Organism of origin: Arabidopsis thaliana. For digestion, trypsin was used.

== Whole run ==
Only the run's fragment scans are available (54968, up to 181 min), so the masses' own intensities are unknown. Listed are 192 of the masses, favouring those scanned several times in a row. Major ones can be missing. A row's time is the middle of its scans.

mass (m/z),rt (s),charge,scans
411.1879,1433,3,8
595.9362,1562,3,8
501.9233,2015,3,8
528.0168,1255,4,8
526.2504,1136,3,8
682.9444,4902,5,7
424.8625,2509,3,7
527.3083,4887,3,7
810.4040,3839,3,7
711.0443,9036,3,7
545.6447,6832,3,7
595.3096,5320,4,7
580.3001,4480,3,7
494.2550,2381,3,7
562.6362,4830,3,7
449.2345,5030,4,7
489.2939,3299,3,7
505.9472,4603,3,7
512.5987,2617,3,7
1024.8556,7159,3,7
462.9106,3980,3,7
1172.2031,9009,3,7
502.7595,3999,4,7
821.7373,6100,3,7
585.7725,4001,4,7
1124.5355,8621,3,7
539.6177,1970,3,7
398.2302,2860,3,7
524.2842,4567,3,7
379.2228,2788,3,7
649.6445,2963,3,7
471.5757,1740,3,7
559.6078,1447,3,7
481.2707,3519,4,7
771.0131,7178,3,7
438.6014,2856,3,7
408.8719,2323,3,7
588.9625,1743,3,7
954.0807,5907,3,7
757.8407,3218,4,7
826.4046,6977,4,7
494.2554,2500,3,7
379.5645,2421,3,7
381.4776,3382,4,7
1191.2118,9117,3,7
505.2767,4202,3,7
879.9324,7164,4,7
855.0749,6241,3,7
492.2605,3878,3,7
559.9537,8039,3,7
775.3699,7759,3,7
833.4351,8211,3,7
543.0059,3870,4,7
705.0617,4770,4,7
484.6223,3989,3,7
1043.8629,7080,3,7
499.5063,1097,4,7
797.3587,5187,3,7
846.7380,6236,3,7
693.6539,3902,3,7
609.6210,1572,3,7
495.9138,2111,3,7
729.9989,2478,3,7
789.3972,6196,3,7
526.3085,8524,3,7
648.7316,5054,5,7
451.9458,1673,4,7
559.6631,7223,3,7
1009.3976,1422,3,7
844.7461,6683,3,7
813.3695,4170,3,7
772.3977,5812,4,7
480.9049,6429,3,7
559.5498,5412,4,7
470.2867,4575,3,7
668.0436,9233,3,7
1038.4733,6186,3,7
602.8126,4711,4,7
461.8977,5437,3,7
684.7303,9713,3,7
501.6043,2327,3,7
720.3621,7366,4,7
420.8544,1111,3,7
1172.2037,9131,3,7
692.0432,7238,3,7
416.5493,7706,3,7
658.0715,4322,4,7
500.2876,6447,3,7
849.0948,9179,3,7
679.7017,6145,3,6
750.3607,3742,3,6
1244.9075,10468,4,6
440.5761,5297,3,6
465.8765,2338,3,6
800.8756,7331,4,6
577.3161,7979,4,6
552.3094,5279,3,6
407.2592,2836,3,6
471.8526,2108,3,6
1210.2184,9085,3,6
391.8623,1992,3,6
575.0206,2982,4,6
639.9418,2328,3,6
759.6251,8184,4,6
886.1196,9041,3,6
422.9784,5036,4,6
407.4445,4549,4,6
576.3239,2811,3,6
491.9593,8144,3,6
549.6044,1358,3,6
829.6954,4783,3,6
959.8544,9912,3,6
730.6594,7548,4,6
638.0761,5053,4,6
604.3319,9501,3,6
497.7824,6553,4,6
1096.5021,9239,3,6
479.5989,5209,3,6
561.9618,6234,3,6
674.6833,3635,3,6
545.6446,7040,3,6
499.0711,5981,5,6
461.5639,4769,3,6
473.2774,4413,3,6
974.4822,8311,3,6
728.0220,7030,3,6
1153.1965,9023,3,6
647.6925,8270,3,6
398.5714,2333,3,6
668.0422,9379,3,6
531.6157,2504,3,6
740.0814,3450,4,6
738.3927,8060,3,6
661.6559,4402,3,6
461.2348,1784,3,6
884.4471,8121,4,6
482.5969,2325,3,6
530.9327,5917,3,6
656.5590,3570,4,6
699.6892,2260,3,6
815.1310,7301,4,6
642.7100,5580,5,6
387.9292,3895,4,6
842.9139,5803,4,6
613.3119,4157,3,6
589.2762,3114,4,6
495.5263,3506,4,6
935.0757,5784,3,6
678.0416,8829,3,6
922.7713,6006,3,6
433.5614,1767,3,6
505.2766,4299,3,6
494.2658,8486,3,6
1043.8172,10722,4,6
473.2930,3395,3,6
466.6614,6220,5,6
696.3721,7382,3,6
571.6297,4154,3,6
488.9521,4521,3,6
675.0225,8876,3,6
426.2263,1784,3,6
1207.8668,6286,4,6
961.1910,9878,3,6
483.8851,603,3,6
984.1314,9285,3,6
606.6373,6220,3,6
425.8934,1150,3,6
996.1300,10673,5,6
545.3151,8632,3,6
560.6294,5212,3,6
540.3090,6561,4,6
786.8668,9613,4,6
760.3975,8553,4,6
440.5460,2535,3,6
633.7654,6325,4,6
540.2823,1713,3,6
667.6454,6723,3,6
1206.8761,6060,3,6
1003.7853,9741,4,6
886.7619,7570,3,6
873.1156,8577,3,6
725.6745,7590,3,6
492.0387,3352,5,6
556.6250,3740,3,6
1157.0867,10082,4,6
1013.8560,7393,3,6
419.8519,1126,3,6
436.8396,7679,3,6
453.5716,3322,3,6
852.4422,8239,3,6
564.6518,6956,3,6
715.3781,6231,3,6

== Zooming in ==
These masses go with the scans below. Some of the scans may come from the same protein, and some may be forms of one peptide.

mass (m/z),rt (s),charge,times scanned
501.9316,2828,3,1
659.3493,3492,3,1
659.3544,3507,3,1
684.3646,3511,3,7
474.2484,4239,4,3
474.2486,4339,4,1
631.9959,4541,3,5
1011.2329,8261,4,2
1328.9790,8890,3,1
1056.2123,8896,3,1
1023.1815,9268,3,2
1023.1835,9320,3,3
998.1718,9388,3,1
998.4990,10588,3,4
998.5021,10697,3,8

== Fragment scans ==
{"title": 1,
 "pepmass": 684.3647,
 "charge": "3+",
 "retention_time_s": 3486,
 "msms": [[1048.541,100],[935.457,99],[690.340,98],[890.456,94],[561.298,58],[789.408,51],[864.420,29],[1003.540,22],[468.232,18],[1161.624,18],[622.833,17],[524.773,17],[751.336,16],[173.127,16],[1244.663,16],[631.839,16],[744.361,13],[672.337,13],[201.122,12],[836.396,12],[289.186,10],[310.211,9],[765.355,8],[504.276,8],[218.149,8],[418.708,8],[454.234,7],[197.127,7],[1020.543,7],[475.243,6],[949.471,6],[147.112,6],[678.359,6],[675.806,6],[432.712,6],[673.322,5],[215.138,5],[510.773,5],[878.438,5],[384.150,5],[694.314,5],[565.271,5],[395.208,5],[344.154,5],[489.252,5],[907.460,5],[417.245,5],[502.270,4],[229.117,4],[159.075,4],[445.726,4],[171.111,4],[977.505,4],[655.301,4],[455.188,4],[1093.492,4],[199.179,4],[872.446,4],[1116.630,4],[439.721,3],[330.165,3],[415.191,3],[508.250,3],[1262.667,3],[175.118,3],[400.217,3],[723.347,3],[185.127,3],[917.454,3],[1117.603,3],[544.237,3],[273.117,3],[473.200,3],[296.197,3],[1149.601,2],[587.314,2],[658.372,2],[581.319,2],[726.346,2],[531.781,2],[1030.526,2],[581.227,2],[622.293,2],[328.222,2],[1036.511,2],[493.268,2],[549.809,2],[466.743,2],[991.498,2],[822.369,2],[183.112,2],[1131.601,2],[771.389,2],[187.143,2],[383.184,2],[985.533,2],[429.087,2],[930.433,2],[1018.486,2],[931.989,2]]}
Peptide call: AVAEH[Carbamidomethyl]GELALITVEGSQAAK (50%); AVAE[Carbamidomethyl]HGELALITVEGSQAAK (10%); AVAEHGE[Carbamidomethyl]LALITVEGSQAAK (10%)
Too few site-determining ions to place the modification firmly.
From: Transducin/WD40 repeat-like superfamily protein (TWD40-2, F4KIH8), if the peptide is right
Marked peaks (first sequence): 147.112 [y1], 218.149 [y2], 289.186 [y3], 417.245 [y4], 504.276 [y5], 561.298 [y6], 690.340 [y7], 789.408 [y8], 395.208 [y8 2+], 890.456 [y9], 445.726 [y9 2+], 1003.540 [y10], 502.270 [y10 2+], 1116.630 [y11], 171.111 [b2], 565.271 [b5], 622.293 [b6], 751.336 [b7], 864.420 [b8], 432.712 [b8 2+], 935.457 [b9], 468.232 [b9 2+], 1048.541 [b10], 524.773 [b10 2+], 1161.624 [b11], 581.319 [b11 2+], 1262.667 [b12], 631.839 [b12 2+], 201.122 [y2-NH3], 400.217 [y4-NH3], 872.446 [y9-H2O], 985.533 [y10-H2O], 493.268 [y10-H2O 2+], 549.809 [y11-H2O 2+], 931.989 [y18-H2O 2+], 1030.526 [b10-H2O], 1244.663 [b12-H2O], 622.833 [b12-H2O 2+], 907.460 [a9], 1020.543 [a10], 678.359 [precursor-H2O 3+], 185.127 [int(LA)], 187.143 [int(IT-CO)], 197.127 [int(IT-H2O)], 215.138 [int(IT)], 229.117 [int(VE)], 273.117 [int(GSQ)], 310.211 [int(LIT-H2O)], 328.222 [int(LIT)], 330.165 [int(TVE)], 344.154 [int(GSQA)]

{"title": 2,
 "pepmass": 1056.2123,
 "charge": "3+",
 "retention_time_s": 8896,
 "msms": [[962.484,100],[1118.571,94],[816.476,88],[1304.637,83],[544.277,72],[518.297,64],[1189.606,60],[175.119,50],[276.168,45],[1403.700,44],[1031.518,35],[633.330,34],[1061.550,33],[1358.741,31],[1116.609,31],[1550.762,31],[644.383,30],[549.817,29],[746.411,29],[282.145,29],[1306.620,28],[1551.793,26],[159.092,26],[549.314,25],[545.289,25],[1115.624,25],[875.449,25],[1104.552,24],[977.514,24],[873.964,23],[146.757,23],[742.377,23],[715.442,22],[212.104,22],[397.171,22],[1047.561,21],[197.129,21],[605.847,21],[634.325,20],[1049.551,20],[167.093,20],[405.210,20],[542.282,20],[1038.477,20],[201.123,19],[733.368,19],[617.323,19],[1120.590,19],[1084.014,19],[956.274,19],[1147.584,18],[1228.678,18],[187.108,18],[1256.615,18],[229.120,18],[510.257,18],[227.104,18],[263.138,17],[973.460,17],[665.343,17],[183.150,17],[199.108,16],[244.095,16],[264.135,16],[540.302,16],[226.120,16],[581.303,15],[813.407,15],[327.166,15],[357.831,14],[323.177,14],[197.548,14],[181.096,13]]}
Peptide call: RQLFVATPTTIEC[Carbamidomethyl]VFVDAGVSEIDIETR (99%)
From: Transducin/WD40 repeat-like superfamily protein (TWD40-2, F4KIH8)
Marked peaks: 175.119 [y1], 276.168 [y2], 405.210 [y3], 518.297 [y4], 633.330 [y5], 746.411 [y6], 875.449 [y7], 962.484 [y8], 1061.550 [y9], 1118.571 [y10], 1189.606 [y11], 1304.637 [y12], 1403.700 [y13], 1550.762 [y14], 644.383 [b5], 816.476 [b7], 1115.624 [b10], 549.314 [b10-H2O 2+], 605.847 [b11-H2O 2+], 187.108 [int(VS)], 199.108 [int(TP)], 201.123 [int(ID-CO)], 229.120 [int(ID)], 244.095 [int(DAG)], 542.282 [int(PTTIE)], 549.817 [b10-H2O 2+ isotope]

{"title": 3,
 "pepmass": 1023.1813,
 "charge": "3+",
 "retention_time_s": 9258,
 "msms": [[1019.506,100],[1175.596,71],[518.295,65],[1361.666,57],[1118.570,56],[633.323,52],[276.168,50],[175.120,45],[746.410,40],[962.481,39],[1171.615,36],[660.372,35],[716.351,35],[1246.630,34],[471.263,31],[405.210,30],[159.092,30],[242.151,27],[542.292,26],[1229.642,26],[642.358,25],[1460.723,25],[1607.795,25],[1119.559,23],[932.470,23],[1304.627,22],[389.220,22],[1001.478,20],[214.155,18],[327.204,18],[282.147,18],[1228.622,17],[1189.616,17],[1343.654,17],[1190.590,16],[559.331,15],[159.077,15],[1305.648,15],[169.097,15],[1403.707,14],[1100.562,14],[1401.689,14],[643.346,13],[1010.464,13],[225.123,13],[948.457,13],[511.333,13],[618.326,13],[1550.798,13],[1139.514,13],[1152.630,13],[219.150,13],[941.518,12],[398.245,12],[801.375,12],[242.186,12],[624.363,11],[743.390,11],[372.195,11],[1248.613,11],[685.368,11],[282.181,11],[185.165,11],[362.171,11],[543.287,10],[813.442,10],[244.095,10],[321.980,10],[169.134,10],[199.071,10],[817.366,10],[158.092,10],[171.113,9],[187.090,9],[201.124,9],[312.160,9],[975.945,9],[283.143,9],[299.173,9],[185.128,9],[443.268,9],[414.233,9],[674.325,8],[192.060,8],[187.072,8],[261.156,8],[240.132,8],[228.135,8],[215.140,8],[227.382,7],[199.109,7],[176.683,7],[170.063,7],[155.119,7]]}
Compared with scan 2, this peptide measures about 99.09 Da lighter. Recurring here: scan 2's y1, y2, y3, y4, y5 and y6.
Peptide call: QLFVATPTTIEC[Carbamidomethyl]VFVDAGVSE[Carbamidomethyl]IDIETR (75%)
From: Transducin/WD40 repeat-like superfamily protein (TWD40-2, F4KIH8), if the peptide is right
Marked peaks: 175.120 [y1], 276.168 [y2], 405.210 [y3], 518.295 [y4], 633.323 [y5], 746.410 [y6], 932.470 [y7], 1019.506 [y8], 1118.570 [y9], 1175.596 [y10], 1246.630 [y11], 242.151 [b2], 389.220 [b3], 559.331 [b5], 660.372 [b6], 158.092 [y1-NH3], 1100.562 [y9-H2O], 1228.622 [y11-H2O], 225.123 [b2-NH3], 372.195 [b3-NH3], 471.263 [b4-NH3], 642.358 [b6-H2O], 643.346 [b6-NH3], 941.518 [b9-H2O], 214.155 [a2], 159.077 [int(DA-CO)], 171.113 [int(VA)], 187.072 [int(DA)], 199.109 [int(TP)], 215.140 [int(TI)], 228.135 [int(AGV)], 244.095 [int(DAG)], 362.171 [int(FVD)]

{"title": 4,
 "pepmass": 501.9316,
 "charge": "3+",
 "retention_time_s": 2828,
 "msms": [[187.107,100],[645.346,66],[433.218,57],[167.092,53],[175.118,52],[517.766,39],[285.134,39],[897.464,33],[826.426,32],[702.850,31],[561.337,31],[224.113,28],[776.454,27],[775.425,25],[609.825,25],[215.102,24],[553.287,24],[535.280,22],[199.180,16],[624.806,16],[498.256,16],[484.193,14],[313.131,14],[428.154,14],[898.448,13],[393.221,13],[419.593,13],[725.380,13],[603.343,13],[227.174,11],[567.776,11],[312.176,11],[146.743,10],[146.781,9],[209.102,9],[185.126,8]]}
Peptide call: DVAIAHATGAVWHR (99%)
From: Transducin/WD40 repeat-like superfamily protein (TWD40-2, F4KIH8)
Marked peaks: 175.118 [y1], 312.176 [y2], 498.256 [y3], 725.380 [y6], 826.426 [y7], 897.464 [y8], 517.766 [y9 2+], 553.287 [y10 2+], 609.825 [y11 2+], 645.346 [y12 2+], 215.102 [b2], 187.107 [a2], 185.126 [int(AI)], 209.102 [int(AH)], 393.221 [int(AIAH)]

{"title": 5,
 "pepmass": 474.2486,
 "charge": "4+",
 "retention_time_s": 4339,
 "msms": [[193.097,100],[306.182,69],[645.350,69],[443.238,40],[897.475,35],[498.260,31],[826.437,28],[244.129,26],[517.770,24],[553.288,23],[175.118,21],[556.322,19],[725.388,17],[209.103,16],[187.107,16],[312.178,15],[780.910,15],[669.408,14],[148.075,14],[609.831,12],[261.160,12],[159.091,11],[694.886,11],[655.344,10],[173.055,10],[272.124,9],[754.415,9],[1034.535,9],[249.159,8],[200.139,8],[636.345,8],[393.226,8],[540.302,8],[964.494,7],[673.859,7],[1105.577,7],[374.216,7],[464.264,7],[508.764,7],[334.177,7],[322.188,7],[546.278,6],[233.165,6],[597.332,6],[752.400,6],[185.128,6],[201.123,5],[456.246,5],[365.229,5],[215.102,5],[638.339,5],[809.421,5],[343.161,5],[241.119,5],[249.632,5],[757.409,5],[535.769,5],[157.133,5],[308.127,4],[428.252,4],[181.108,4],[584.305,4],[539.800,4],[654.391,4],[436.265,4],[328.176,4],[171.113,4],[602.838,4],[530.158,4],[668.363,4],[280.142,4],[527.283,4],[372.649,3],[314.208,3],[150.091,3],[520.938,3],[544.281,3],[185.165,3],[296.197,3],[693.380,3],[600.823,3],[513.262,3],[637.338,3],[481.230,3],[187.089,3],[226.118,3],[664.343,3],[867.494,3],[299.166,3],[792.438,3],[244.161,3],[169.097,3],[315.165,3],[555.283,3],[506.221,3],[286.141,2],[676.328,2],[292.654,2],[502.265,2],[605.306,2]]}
Compared with scan 4, the neutral mass is about 390.19 Da heavier. The peaks in common include that scan's y3, y6, y7, y8, y9 2+, y10 2+, y11 2+ and y12 2+.
Peptide call: [Carbamidomethyl]-YLGDVAIAHATGAVWHR (50%); YLGD[Carbamidomethyl]VAIAHATGAVWHR (5%)
Too few site-determining ions to place the modification firmly.
From: Transducin/WD40 repeat-like superfamily protein (TWD40-2, F4KIH8), if the peptide is right
Marked peaks (first sequence): 175.118 [y1], 312.178 [y2], 498.260 [y3], 249.632 [y3 2+], 597.332 [y4], 299.166 [y4 2+], 668.363 [y5], 725.388 [y6], 826.437 [y7], 897.475 [y8], 1034.535 [y9], 517.770 [y9 2+], 1105.577 [y10], 553.288 [y10 2+], 609.831 [y11 2+], 645.350 [y12 2+], 694.886 [y13 2+], 752.400 [y14 2+], 780.910 [y15 2+], 520.938 [y15 3+], 334.177 [b2], 506.221 [b4], 676.328 [b6], 481.230 [y3-NH3], 241.119 [y3-NH3 2+], 809.421 [y7-NH3], 508.764 [y9-H2O 2+], 544.281 [y10-H2O 2+], 600.823 [y11-H2O 2+], 636.345 [y12-H2O 2+], 193.097 [a1], 306.182 [a2], 157.133 [int(AI-CO)], 171.113 [int(LG)], 173.055 [int(GD)], 181.108 [int(AH-CO)], 185.128 [int(AI)], 187.107 [int(DV-CO)], 209.103 [int(AH)], 215.102 [int(DV)], 272.124 [int(GDV)], 280.142 [int(AHA)], 286.141 [int(LGD)], 322.188 [int(IAH)], 343.161 [int(GDVA)], 393.226 [int(AIAH)], 159.091 [immonium W]

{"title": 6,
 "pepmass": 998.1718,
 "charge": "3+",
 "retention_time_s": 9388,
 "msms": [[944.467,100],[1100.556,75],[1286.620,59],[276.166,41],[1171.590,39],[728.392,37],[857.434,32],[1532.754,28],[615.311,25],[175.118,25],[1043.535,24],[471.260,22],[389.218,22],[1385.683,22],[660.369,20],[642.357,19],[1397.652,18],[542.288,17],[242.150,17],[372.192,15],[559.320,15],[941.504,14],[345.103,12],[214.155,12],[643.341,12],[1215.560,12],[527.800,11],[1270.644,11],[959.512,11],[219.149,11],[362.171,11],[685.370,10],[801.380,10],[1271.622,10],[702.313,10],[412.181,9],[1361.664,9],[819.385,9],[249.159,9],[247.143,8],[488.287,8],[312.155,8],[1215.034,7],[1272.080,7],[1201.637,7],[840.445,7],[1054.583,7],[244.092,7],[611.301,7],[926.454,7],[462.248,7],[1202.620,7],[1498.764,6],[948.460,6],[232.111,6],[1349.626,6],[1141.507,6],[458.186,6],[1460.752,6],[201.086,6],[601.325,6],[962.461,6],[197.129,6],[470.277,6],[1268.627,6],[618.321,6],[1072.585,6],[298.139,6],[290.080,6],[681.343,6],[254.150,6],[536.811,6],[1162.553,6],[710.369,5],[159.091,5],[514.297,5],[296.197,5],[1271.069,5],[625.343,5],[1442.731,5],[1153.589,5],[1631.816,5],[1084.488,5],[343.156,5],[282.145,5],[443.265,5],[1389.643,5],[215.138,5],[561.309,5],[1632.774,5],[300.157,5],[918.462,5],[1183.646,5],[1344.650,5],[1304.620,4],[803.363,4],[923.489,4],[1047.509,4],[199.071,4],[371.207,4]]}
Peptide call: not identified

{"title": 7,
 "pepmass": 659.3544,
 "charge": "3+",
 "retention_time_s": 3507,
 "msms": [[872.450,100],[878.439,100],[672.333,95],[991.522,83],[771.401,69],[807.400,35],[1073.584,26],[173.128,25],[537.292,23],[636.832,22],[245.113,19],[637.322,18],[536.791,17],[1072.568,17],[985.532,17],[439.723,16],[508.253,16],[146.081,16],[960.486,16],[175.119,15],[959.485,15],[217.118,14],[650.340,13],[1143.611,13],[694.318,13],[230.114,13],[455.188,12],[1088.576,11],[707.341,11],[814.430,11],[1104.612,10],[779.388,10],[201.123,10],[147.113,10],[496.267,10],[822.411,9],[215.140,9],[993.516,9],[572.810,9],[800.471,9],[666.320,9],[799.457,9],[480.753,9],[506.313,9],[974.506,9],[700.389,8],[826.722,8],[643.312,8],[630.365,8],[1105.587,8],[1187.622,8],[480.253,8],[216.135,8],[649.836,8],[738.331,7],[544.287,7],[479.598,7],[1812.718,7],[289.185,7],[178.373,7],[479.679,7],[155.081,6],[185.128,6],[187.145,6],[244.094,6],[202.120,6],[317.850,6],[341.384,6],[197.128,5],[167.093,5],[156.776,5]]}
Peptide call: AVAEHGELALITVE[Dehydrated]GSQAAK (50%); AVAEHGELALITVEGS[Dehydrated]QAAK (35%)
Too few site-determining ions to place the modification firmly.
From: Transducin/WD40 repeat-like superfamily protein (TWD40-2, F4KIH8)
Marked peaks (first sequence): 147.113 [y1], 289.185 [y3], 672.333 [y7], 771.401 [y8], 872.450 [y9], 985.532 [y10], 508.253 [b5], 694.318 [b7], 807.400 [b8], 878.439 [b9], 439.723 [b9 2+], 991.522 [b10], 496.267 [b10 2+], 1104.612 [b11], 201.123 [y2-NH3], 666.320 [a7], 185.128 [int(LA)], 187.145 [int(IT-CO)], 197.128 [int(IT-H2O)], 215.140 [int(IT)]

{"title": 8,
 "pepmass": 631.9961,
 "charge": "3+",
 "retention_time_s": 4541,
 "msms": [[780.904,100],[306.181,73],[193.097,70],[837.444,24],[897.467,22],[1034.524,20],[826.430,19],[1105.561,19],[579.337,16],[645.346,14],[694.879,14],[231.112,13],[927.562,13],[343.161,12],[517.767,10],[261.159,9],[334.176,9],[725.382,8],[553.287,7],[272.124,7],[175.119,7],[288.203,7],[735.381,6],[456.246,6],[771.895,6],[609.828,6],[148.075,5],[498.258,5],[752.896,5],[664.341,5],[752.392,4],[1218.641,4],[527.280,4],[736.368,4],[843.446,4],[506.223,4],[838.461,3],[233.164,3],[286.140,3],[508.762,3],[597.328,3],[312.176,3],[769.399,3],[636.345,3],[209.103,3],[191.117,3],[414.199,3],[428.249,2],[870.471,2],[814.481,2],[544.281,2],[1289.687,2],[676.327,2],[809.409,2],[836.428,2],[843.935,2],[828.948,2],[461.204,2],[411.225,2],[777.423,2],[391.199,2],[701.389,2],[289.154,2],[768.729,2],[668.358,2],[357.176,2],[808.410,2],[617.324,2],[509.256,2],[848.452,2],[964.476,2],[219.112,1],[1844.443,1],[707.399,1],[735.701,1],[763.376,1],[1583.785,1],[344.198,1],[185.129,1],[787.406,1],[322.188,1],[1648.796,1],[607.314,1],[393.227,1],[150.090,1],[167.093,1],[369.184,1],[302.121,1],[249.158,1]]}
Compared with scan 4, the neutral mass is about 390.19 Da heavier. The peaks in common include scan 4's y3, y6, y7, y8, y9 2+, y10 2+, y11 2+ and y12 2+.
Peptide call: [Carbamidomethyl]-YLGDVAIAHATGAVWHR (80%)
From: Transducin/WD40 repeat-like superfamily protein (TWD40-2, F4KIH8), if the peptide is right
Marked peaks: 175.119 [y1], 312.176 [y2], 498.258 [y3], 597.328 [y4], 668.358 [y5], 725.382 [y6], 826.430 [y7], 897.467 [y8], 1034.524 [y9], 517.767 [y9 2+], 1105.561 [y10], 553.287 [y10 2+], 1218.641 [y11], 609.828 [y11 2+], 1289.687 [y12], 645.346 [y12 2+], 694.879 [y13 2+], 752.392 [y14 2+], 780.904 [y15 2+], 837.444 [y16 2+], 334.176 [b2], 391.199 [b3], 506.223 [b4], 676.327 [b6], 808.410 [y7-H2O], 809.409 [y7-NH3], 508.762 [y9-H2O 2+], 509.256 [y9-NH3 2+], 544.281 [y10-H2O 2+], 636.345 [y12-H2O 2+], 771.895 [y15-H2O 2+], 193.097 [a1], 306.181 [a2], 185.129 [int(AI)], 209.103 [int(AH)], 272.124 [int(GDV)], 286.140 [int(LGD)], 322.188 [int(IAH)], 343.161 [int(GDVA)], 752.896 [y14 2+ isotope]

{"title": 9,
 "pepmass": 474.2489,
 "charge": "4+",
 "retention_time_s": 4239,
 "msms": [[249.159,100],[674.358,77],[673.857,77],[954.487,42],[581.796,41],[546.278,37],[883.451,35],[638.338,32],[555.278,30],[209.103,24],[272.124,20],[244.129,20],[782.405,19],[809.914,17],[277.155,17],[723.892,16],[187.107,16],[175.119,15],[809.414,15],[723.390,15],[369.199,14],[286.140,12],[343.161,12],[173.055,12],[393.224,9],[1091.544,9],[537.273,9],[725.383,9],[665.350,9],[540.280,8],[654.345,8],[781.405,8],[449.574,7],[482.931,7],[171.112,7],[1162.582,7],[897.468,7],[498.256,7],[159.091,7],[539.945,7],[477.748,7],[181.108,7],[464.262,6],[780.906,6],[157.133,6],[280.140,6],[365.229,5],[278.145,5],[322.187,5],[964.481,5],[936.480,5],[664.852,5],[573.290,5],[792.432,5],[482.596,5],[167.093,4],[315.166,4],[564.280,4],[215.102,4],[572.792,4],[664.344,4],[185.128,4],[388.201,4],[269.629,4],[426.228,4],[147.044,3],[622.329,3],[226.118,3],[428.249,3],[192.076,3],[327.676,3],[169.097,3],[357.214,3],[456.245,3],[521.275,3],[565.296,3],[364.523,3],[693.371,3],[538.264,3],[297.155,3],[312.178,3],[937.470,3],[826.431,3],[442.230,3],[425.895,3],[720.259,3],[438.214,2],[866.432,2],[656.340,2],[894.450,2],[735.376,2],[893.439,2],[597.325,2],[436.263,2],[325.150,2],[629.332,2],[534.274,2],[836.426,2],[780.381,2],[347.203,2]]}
Peptide call: YLGDVAIAHATGAVWH[Carbamidomethyl]R (75%)
From: Transducin/WD40 repeat-like superfamily protein (TWD40-2, F4KIH8), if the peptide is right
Marked peaks: 175.119 [y1], 369.199 [y2], 555.278 [y3], 278.145 [y3 2+], 654.345 [y4], 327.676 [y4 2+], 725.383 [y5], 782.405 [y6], 883.451 [y7], 442.230 [y7 2+], 954.487 [y8], 477.748 [y8 2+], 1091.544 [y9], 546.278 [y9 2+], 364.523 [y9 3+], 1162.582 [y10], 581.796 [y10 2+], 388.201 [y10 3+], 638.338 [y11 2+], 425.895 [y11 3+], 673.857 [y12 2+], 449.574 [y12 3+], 723.390 [y13 2+], 482.596 [y13 3+], 780.906 [y14 2+], 809.414 [y15 2+], 539.945 [y15 3+], 277.155 [b2], 269.629 [y3-NH3 2+], 866.432 [y7-NH3], 936.480 [y8-H2O], 937.470 [y8-NH3], 537.273 [y9-H2O 2+], 572.792 [y10-H2O 2+], 629.332 [y11-H2O 2+], 664.852 [y12-H2O 2+], 665.350 [y12-NH3 2+], 249.159 [a2], 157.133 [int(AI-CO)], 171.112 [int(LG)], 173.055 [int(GD)], 181.108 [int(AH-CO)], 185.128 [int(AI)], 187.107 [int(DV-CO)], 209.103 [int(AH)], 215.102 [int(DV)], 272.124 [int(GDV)], 280.140 [int(AHA)], 286.140 [int(LGD)], 322.187 [int(IAH)], 343.161 [int(GDVA)], 393.224 [int(AIAH)], 159.091 [immonium W], 426.228 [y11 3+ isotope], 482.931 [y13 3+ isotope], 540.280 [y15 3+ isotope], 573.290 [y10-H2O 2+ isotope], 674.358 [y12 2+ isotope], 723.892 [y13 2+ isotope], 781.405 [y14 2+ isotope], 809.914 [y15 2+ isotope]

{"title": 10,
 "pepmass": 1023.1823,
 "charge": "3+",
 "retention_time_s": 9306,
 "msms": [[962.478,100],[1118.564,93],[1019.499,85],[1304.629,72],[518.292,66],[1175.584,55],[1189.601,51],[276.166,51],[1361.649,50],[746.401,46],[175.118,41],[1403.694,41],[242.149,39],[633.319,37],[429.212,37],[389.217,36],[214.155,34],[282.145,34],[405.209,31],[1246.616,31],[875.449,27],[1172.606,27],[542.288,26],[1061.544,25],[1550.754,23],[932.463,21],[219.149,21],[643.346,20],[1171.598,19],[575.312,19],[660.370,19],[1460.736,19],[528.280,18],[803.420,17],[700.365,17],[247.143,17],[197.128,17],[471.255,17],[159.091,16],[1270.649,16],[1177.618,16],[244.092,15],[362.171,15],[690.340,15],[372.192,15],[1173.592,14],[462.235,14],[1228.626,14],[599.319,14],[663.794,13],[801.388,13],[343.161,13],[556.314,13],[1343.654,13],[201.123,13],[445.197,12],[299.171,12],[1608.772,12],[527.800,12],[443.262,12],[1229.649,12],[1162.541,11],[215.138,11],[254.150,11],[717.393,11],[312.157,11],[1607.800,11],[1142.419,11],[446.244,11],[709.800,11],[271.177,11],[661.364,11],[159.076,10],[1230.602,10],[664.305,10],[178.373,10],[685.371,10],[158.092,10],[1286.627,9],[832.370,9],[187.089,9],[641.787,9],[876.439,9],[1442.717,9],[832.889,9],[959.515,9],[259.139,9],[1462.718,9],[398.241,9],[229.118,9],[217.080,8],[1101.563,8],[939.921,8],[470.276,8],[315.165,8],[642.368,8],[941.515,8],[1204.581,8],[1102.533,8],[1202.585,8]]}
Peptide call: no reliable match

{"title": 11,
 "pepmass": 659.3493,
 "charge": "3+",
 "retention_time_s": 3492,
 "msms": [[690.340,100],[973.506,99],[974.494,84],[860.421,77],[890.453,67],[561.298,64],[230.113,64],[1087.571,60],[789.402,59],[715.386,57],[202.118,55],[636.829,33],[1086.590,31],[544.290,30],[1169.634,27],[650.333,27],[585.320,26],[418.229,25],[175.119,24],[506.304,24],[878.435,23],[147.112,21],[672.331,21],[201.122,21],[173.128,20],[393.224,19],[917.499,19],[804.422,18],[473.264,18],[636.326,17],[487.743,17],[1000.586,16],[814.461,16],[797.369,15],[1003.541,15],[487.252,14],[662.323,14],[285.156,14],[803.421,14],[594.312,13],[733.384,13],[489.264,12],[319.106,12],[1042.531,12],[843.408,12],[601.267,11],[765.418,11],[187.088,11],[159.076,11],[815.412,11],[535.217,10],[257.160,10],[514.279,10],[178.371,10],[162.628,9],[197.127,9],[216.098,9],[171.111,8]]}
Peptide call: AVAEHGE[Dehydrated]LALITVEGSQAAK (25%); AVAE[Dehydrated]HGELALITVEGSQAAK (10%)
Too few site-determining ions to place the modification firmly.
From: Transducin/WD40 repeat-like superfamily protein (TWD40-2, F4KIH8), if the peptide is right
Marked peaks (first sequence): 147.112 [y1], 561.298 [y6], 690.340 [y7], 890.453 [y9], 1003.541 [y10], 803.421 [y16 2+], 171.111 [b2], 860.421 [b9], 973.506 [b10], 487.252 [b10 2+], 1086.590 [b11], 201.122 [y2-NH3], 672.331 [y7-H2O], 1169.634 [b12-H2O], 585.320 [b12-H2O 2+], 216.098 [int(SQ)]

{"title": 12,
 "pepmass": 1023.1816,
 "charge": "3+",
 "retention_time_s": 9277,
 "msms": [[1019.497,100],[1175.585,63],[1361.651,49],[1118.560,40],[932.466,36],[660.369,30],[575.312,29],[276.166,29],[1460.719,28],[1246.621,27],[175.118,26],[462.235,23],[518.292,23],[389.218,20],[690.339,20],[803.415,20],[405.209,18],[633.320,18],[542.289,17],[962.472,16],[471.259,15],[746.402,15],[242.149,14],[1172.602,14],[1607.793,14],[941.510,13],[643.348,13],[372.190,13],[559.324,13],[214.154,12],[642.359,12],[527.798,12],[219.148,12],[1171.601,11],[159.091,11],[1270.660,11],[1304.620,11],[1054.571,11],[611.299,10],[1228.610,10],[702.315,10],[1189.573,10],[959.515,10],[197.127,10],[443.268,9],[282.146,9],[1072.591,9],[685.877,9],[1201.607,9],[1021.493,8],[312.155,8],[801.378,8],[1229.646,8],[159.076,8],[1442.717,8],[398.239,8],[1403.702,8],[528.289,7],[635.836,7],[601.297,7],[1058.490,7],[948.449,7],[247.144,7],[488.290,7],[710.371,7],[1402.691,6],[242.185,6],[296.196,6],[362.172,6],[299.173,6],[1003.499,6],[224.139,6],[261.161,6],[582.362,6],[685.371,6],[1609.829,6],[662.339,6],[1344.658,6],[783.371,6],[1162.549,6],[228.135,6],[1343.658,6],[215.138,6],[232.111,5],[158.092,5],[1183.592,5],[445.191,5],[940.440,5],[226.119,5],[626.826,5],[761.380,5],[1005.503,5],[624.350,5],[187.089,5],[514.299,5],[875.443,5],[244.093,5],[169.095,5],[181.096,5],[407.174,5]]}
Peptide call: QLFVATPTTIEC[Carbamidomethyl]VFVDAGVSE[Carbamidomethyl]IDIETR (50%); QLFVATPTTIEC[Carbamidomethyl]VFVDAGVSEIDIE[Carbamidomethyl]TR (10%); QLFVATPTTIEC[Carbamidomethyl]VFVDAGVSEID[Carbamidomethyl]IETR (10%)
Too few site-determining ions to place the modification firmly.
From: Transducin/WD40 repeat-like superfamily protein (TWD40-2, F4KIH8), if the peptide is right
Marked peaks (first sequence): 175.118 [y1], 276.166 [y2], 405.209 [y3], 518.292 [y4], 633.320 [y5], 746.402 [y6], 932.466 [y7], 1019.497 [y8], 1118.560 [y9], 1175.585 [y10], 1246.621 [y11], 242.149 [b2], 389.218 [b3], 488.290 [b4], 559.324 [b5], 660.369 [b6], 959.515 [b9], 1072.591 [b10], 1460.719 [b13], 1607.793 [b14], 158.092 [y1-NH3], 1228.610 [y11-H2O], 224.139 [b2-H2O], 372.190 [b3-NH3], 471.259 [b4-NH3], 542.289 [b5-NH3], 642.359 [b6-H2O], 643.348 [b6-NH3], 941.510 [b9-H2O], 1343.658 [b12-H2O], 1344.658 [b12-NH3], 1442.717 [b13-H2O], 214.154 [a2], 197.127 [int(TI-H2O)], 215.138 [int(TI)], 219.148 [int(FV-CO)], 228.135 [int(AGV)], 244.093 [int(DAG)], 247.144 [int(FV)], 261.161 [int(LF)], 362.172 [int(FVD)], 407.174 [int(C[Carbamidomethyl]VF)], 702.315 [int(PTTIEC[Carbamidomethyl])]

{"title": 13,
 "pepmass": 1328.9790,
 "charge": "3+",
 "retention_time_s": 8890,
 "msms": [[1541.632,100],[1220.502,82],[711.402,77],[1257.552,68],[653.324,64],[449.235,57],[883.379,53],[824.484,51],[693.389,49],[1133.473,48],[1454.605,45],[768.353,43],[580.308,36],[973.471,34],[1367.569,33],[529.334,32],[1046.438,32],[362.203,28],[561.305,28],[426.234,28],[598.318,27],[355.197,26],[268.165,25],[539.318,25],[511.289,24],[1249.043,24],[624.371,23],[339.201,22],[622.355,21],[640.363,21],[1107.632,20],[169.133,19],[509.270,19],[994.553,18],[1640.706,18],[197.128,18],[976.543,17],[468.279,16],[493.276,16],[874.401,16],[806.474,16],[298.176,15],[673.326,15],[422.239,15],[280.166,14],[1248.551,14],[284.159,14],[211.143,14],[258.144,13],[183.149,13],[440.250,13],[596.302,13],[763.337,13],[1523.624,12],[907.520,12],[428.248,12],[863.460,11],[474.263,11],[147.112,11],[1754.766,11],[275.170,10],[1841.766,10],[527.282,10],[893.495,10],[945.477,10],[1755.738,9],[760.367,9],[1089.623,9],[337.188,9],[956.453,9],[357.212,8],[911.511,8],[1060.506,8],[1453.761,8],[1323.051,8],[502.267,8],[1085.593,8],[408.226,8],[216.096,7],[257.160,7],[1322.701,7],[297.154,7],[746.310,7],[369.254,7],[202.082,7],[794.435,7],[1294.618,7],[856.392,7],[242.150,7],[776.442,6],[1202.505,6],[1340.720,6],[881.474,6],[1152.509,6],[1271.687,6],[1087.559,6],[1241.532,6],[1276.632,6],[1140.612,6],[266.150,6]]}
Peptide call: ISPVAATAISTIQSMPLSGFGNSNVSSFSSYDDGFSSQK (90%)
From: Transducin/WD40 repeat-like superfamily protein (TWD40-2, F4KIH8)
Marked peaks: 147.112 [y1], 275.170 [y2], 362.203 [y3], 449.235 [y4], 596.302 [y5], 653.324 [y6], 768.353 [y7], 883.379 [y8], 1046.438 [y9], 1133.473 [y10], 1220.502 [y11], 1367.569 [y12], 1454.605 [y13], 1541.632 [y14], 1640.706 [y15], 1841.766 [y17], 1257.552 [y24 2+], 298.176 [b3], 468.279 [b5], 539.318 [b6], 640.363 [b7], 711.402 [b8], 824.484 [b9], 911.511 [b10], 257.160 [y2-H2O], 258.144 [y2-NH3], 1202.505 [y11-H2O], 1523.624 [y14-H2O], 1248.551 [y24-H2O 2+], 1249.043 [y24-NH3 2+], 280.166 [b3-H2O], 622.355 [b7-H2O], 693.389 [b8-H2O], 806.474 [b9-H2O], 893.495 [b10-H2O], 994.553 [b11-H2O], 1107.632 [b12-H2O], 1453.761 [b15-H2O], 169.133 [int(PV-CO)], 183.149 [int(PL-CO)], 197.128 [int(PV)], 202.082 [int(NS)], 211.143 [int(PL)], 216.096 [int(QS)], 242.150 [int(IQ)], 266.150 [int(SPV-H2O)], 268.165 [int(PVA)], 284.159 [int(SPV)], 339.201 [int(PVAA)], 355.197 [int(SPVA)], 357.212 [int(ATAI)], 440.250 [int(PVAAT)], 502.267 [int(PLSGF)], 511.289 [int(PVAATA)]

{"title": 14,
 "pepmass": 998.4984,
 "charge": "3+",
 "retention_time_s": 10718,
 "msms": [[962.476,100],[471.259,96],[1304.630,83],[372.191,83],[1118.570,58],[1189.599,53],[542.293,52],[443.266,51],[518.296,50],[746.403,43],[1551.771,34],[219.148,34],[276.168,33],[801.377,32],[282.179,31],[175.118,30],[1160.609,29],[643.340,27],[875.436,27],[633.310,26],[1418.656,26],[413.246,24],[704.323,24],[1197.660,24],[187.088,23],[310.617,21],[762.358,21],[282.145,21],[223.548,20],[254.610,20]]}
Against scan 2, this peptide measures about 173.14 Da lighter. Recurring here: that scan's y2, y4, y6, y7, y8, y10, y11 and y12. Moved by the same mass: that scan's b7 to 643.340 (b6 here).
Peptide call: [Gln->pyro-Glu]-QLFVATPTTIEC[Carbamidomethyl]VFVDAGVSEIDIETR (99%)
From: Transducin/WD40 repeat-like superfamily protein (TWD40-2, F4KIH8)
Marked peaks: 175.118 [y1], 276.168 [y2], 518.296 [y4], 633.310 [y5], 746.403 [y6], 875.436 [y7], 962.476 [y8], 1118.570 [y10], 1189.599 [y11], 1304.630 [y12], 372.191 [b3], 471.259 [b4], 542.293 [b5], 643.340 [b6], 443.266 [a4]

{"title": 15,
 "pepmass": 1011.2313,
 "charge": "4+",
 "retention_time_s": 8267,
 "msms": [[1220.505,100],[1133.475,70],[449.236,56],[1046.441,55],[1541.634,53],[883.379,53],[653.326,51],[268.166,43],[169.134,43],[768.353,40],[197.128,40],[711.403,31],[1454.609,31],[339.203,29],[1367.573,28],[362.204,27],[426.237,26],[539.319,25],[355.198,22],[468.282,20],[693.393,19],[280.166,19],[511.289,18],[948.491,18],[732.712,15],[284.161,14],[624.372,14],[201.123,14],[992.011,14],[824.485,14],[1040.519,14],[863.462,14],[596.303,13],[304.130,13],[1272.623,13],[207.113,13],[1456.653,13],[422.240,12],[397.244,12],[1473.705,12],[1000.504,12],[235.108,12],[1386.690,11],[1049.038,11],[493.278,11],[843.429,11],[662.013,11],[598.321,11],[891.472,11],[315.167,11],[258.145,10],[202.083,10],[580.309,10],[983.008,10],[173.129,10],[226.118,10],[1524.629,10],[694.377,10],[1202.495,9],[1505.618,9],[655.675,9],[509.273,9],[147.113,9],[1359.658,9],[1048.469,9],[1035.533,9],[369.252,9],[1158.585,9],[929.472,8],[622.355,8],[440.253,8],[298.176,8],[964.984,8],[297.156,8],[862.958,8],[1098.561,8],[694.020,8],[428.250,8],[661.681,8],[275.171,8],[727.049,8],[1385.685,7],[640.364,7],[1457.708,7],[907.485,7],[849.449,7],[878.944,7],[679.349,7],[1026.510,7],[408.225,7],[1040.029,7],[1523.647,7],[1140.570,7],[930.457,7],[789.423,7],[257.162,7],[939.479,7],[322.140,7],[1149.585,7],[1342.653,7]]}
Peptide call: unidentified

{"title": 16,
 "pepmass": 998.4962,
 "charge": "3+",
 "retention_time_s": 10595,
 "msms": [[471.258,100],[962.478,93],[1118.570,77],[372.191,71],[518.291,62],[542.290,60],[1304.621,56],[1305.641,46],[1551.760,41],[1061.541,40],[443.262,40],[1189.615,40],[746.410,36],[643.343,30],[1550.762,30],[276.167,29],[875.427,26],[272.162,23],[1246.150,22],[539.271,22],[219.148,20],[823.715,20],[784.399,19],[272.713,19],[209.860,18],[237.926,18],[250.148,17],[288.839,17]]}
Same precursor as scan 14, but 2 min earlier. Shared peaks include scan 14's b6, y2, y4, y6, y8, y10, y11 and y12.
Peptide call: [Gln->pyro-Glu]-QLFVATPTTIEC[Carbamidomethyl]VFVDAGVSEIDIETR (99%)
From: Transducin/WD40 repeat-like superfamily protein (TWD40-2, F4KIH8)
Marked peaks: 276.167 [y2], 518.291 [y4], 746.410 [y6], 962.478 [y8], 1061.541 [y9], 1118.570 [y10], 1189.615 [y11], 1304.621 [y12], 1550.762 [y14], 372.191 [b3], 471.258 [b4], 542.290 [b5], 643.343 [b6], 443.262 [a4], 272.162 [int(VAT)], 1551.760 [y14 isotope]

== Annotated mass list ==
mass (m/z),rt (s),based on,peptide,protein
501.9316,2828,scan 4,DVAIAHATGAVWHR,TWD40-2
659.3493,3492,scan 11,AVAEHGE[Dehydrated]LALITVEGSQAAK (only a guess),"TWD40-2, if the peptide is right"
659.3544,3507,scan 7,AVAEHGELALITVE[Dehydrated]GSQAAK (site uncertain),TWD40-2
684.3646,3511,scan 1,AVAEH[Carbamidomethyl]GELALITVEGSQAAK (only a guess),"TWD40-2, if the peptide is right"
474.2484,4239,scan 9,YLGDVAIAHATGAVWH[Carbamidomethyl]R (uncertain),"TWD40-2, if the peptide is right"
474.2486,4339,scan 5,[Carbamidomethyl]-YLGDVAIAHATGAVWHR (uncertain),"TWD40-2, if the peptide is right"
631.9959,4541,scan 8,[Carbamidomethyl]-YLGDVAIAHATGAVWHR (uncertain),"TWD40-2, if the peptide is right"
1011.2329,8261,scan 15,unassigned,-
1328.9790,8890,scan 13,ISPVAATAISTIQSMPLSGFGNSNVSSFSSYDDGFSSQK,TWD40-2
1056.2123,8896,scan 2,RQLFVATPTTIEC[Carbamidomethyl]VFVDAGVSEIDIETR,TWD40-2
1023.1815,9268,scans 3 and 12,QLFVATPTTIEC[Carbamidomethyl]VFVDAGVSE[Carbamidomethyl]IDIETR (uncertain),"TWD40-2, if the peptide is right"
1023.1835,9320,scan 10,unassigned,-
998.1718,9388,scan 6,unassigned,-
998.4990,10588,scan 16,[Gln->pyro-Glu]-QLFVATPTTIEC[Carbamidomethyl]VFVDAGVSEIDIETR,TWD40-2
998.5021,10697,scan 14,[Gln->pyro-Glu]-QLFVATPTTIEC[Carbamidomethyl]VFVDAGVSEIDIETR,TWD40-2

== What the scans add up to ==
- Scans 2, 4, 7, 13, 14 and 16: 5 peptides of Transducin/WD40 repeat-like superfamily protein (TWD40-2, F4KIH8). These scans cover residues 620-658, 719-760 and 775-794 of its 1377 residues. Scans 1, 3, 5, 8, 9, 11 and 12 may belong here too.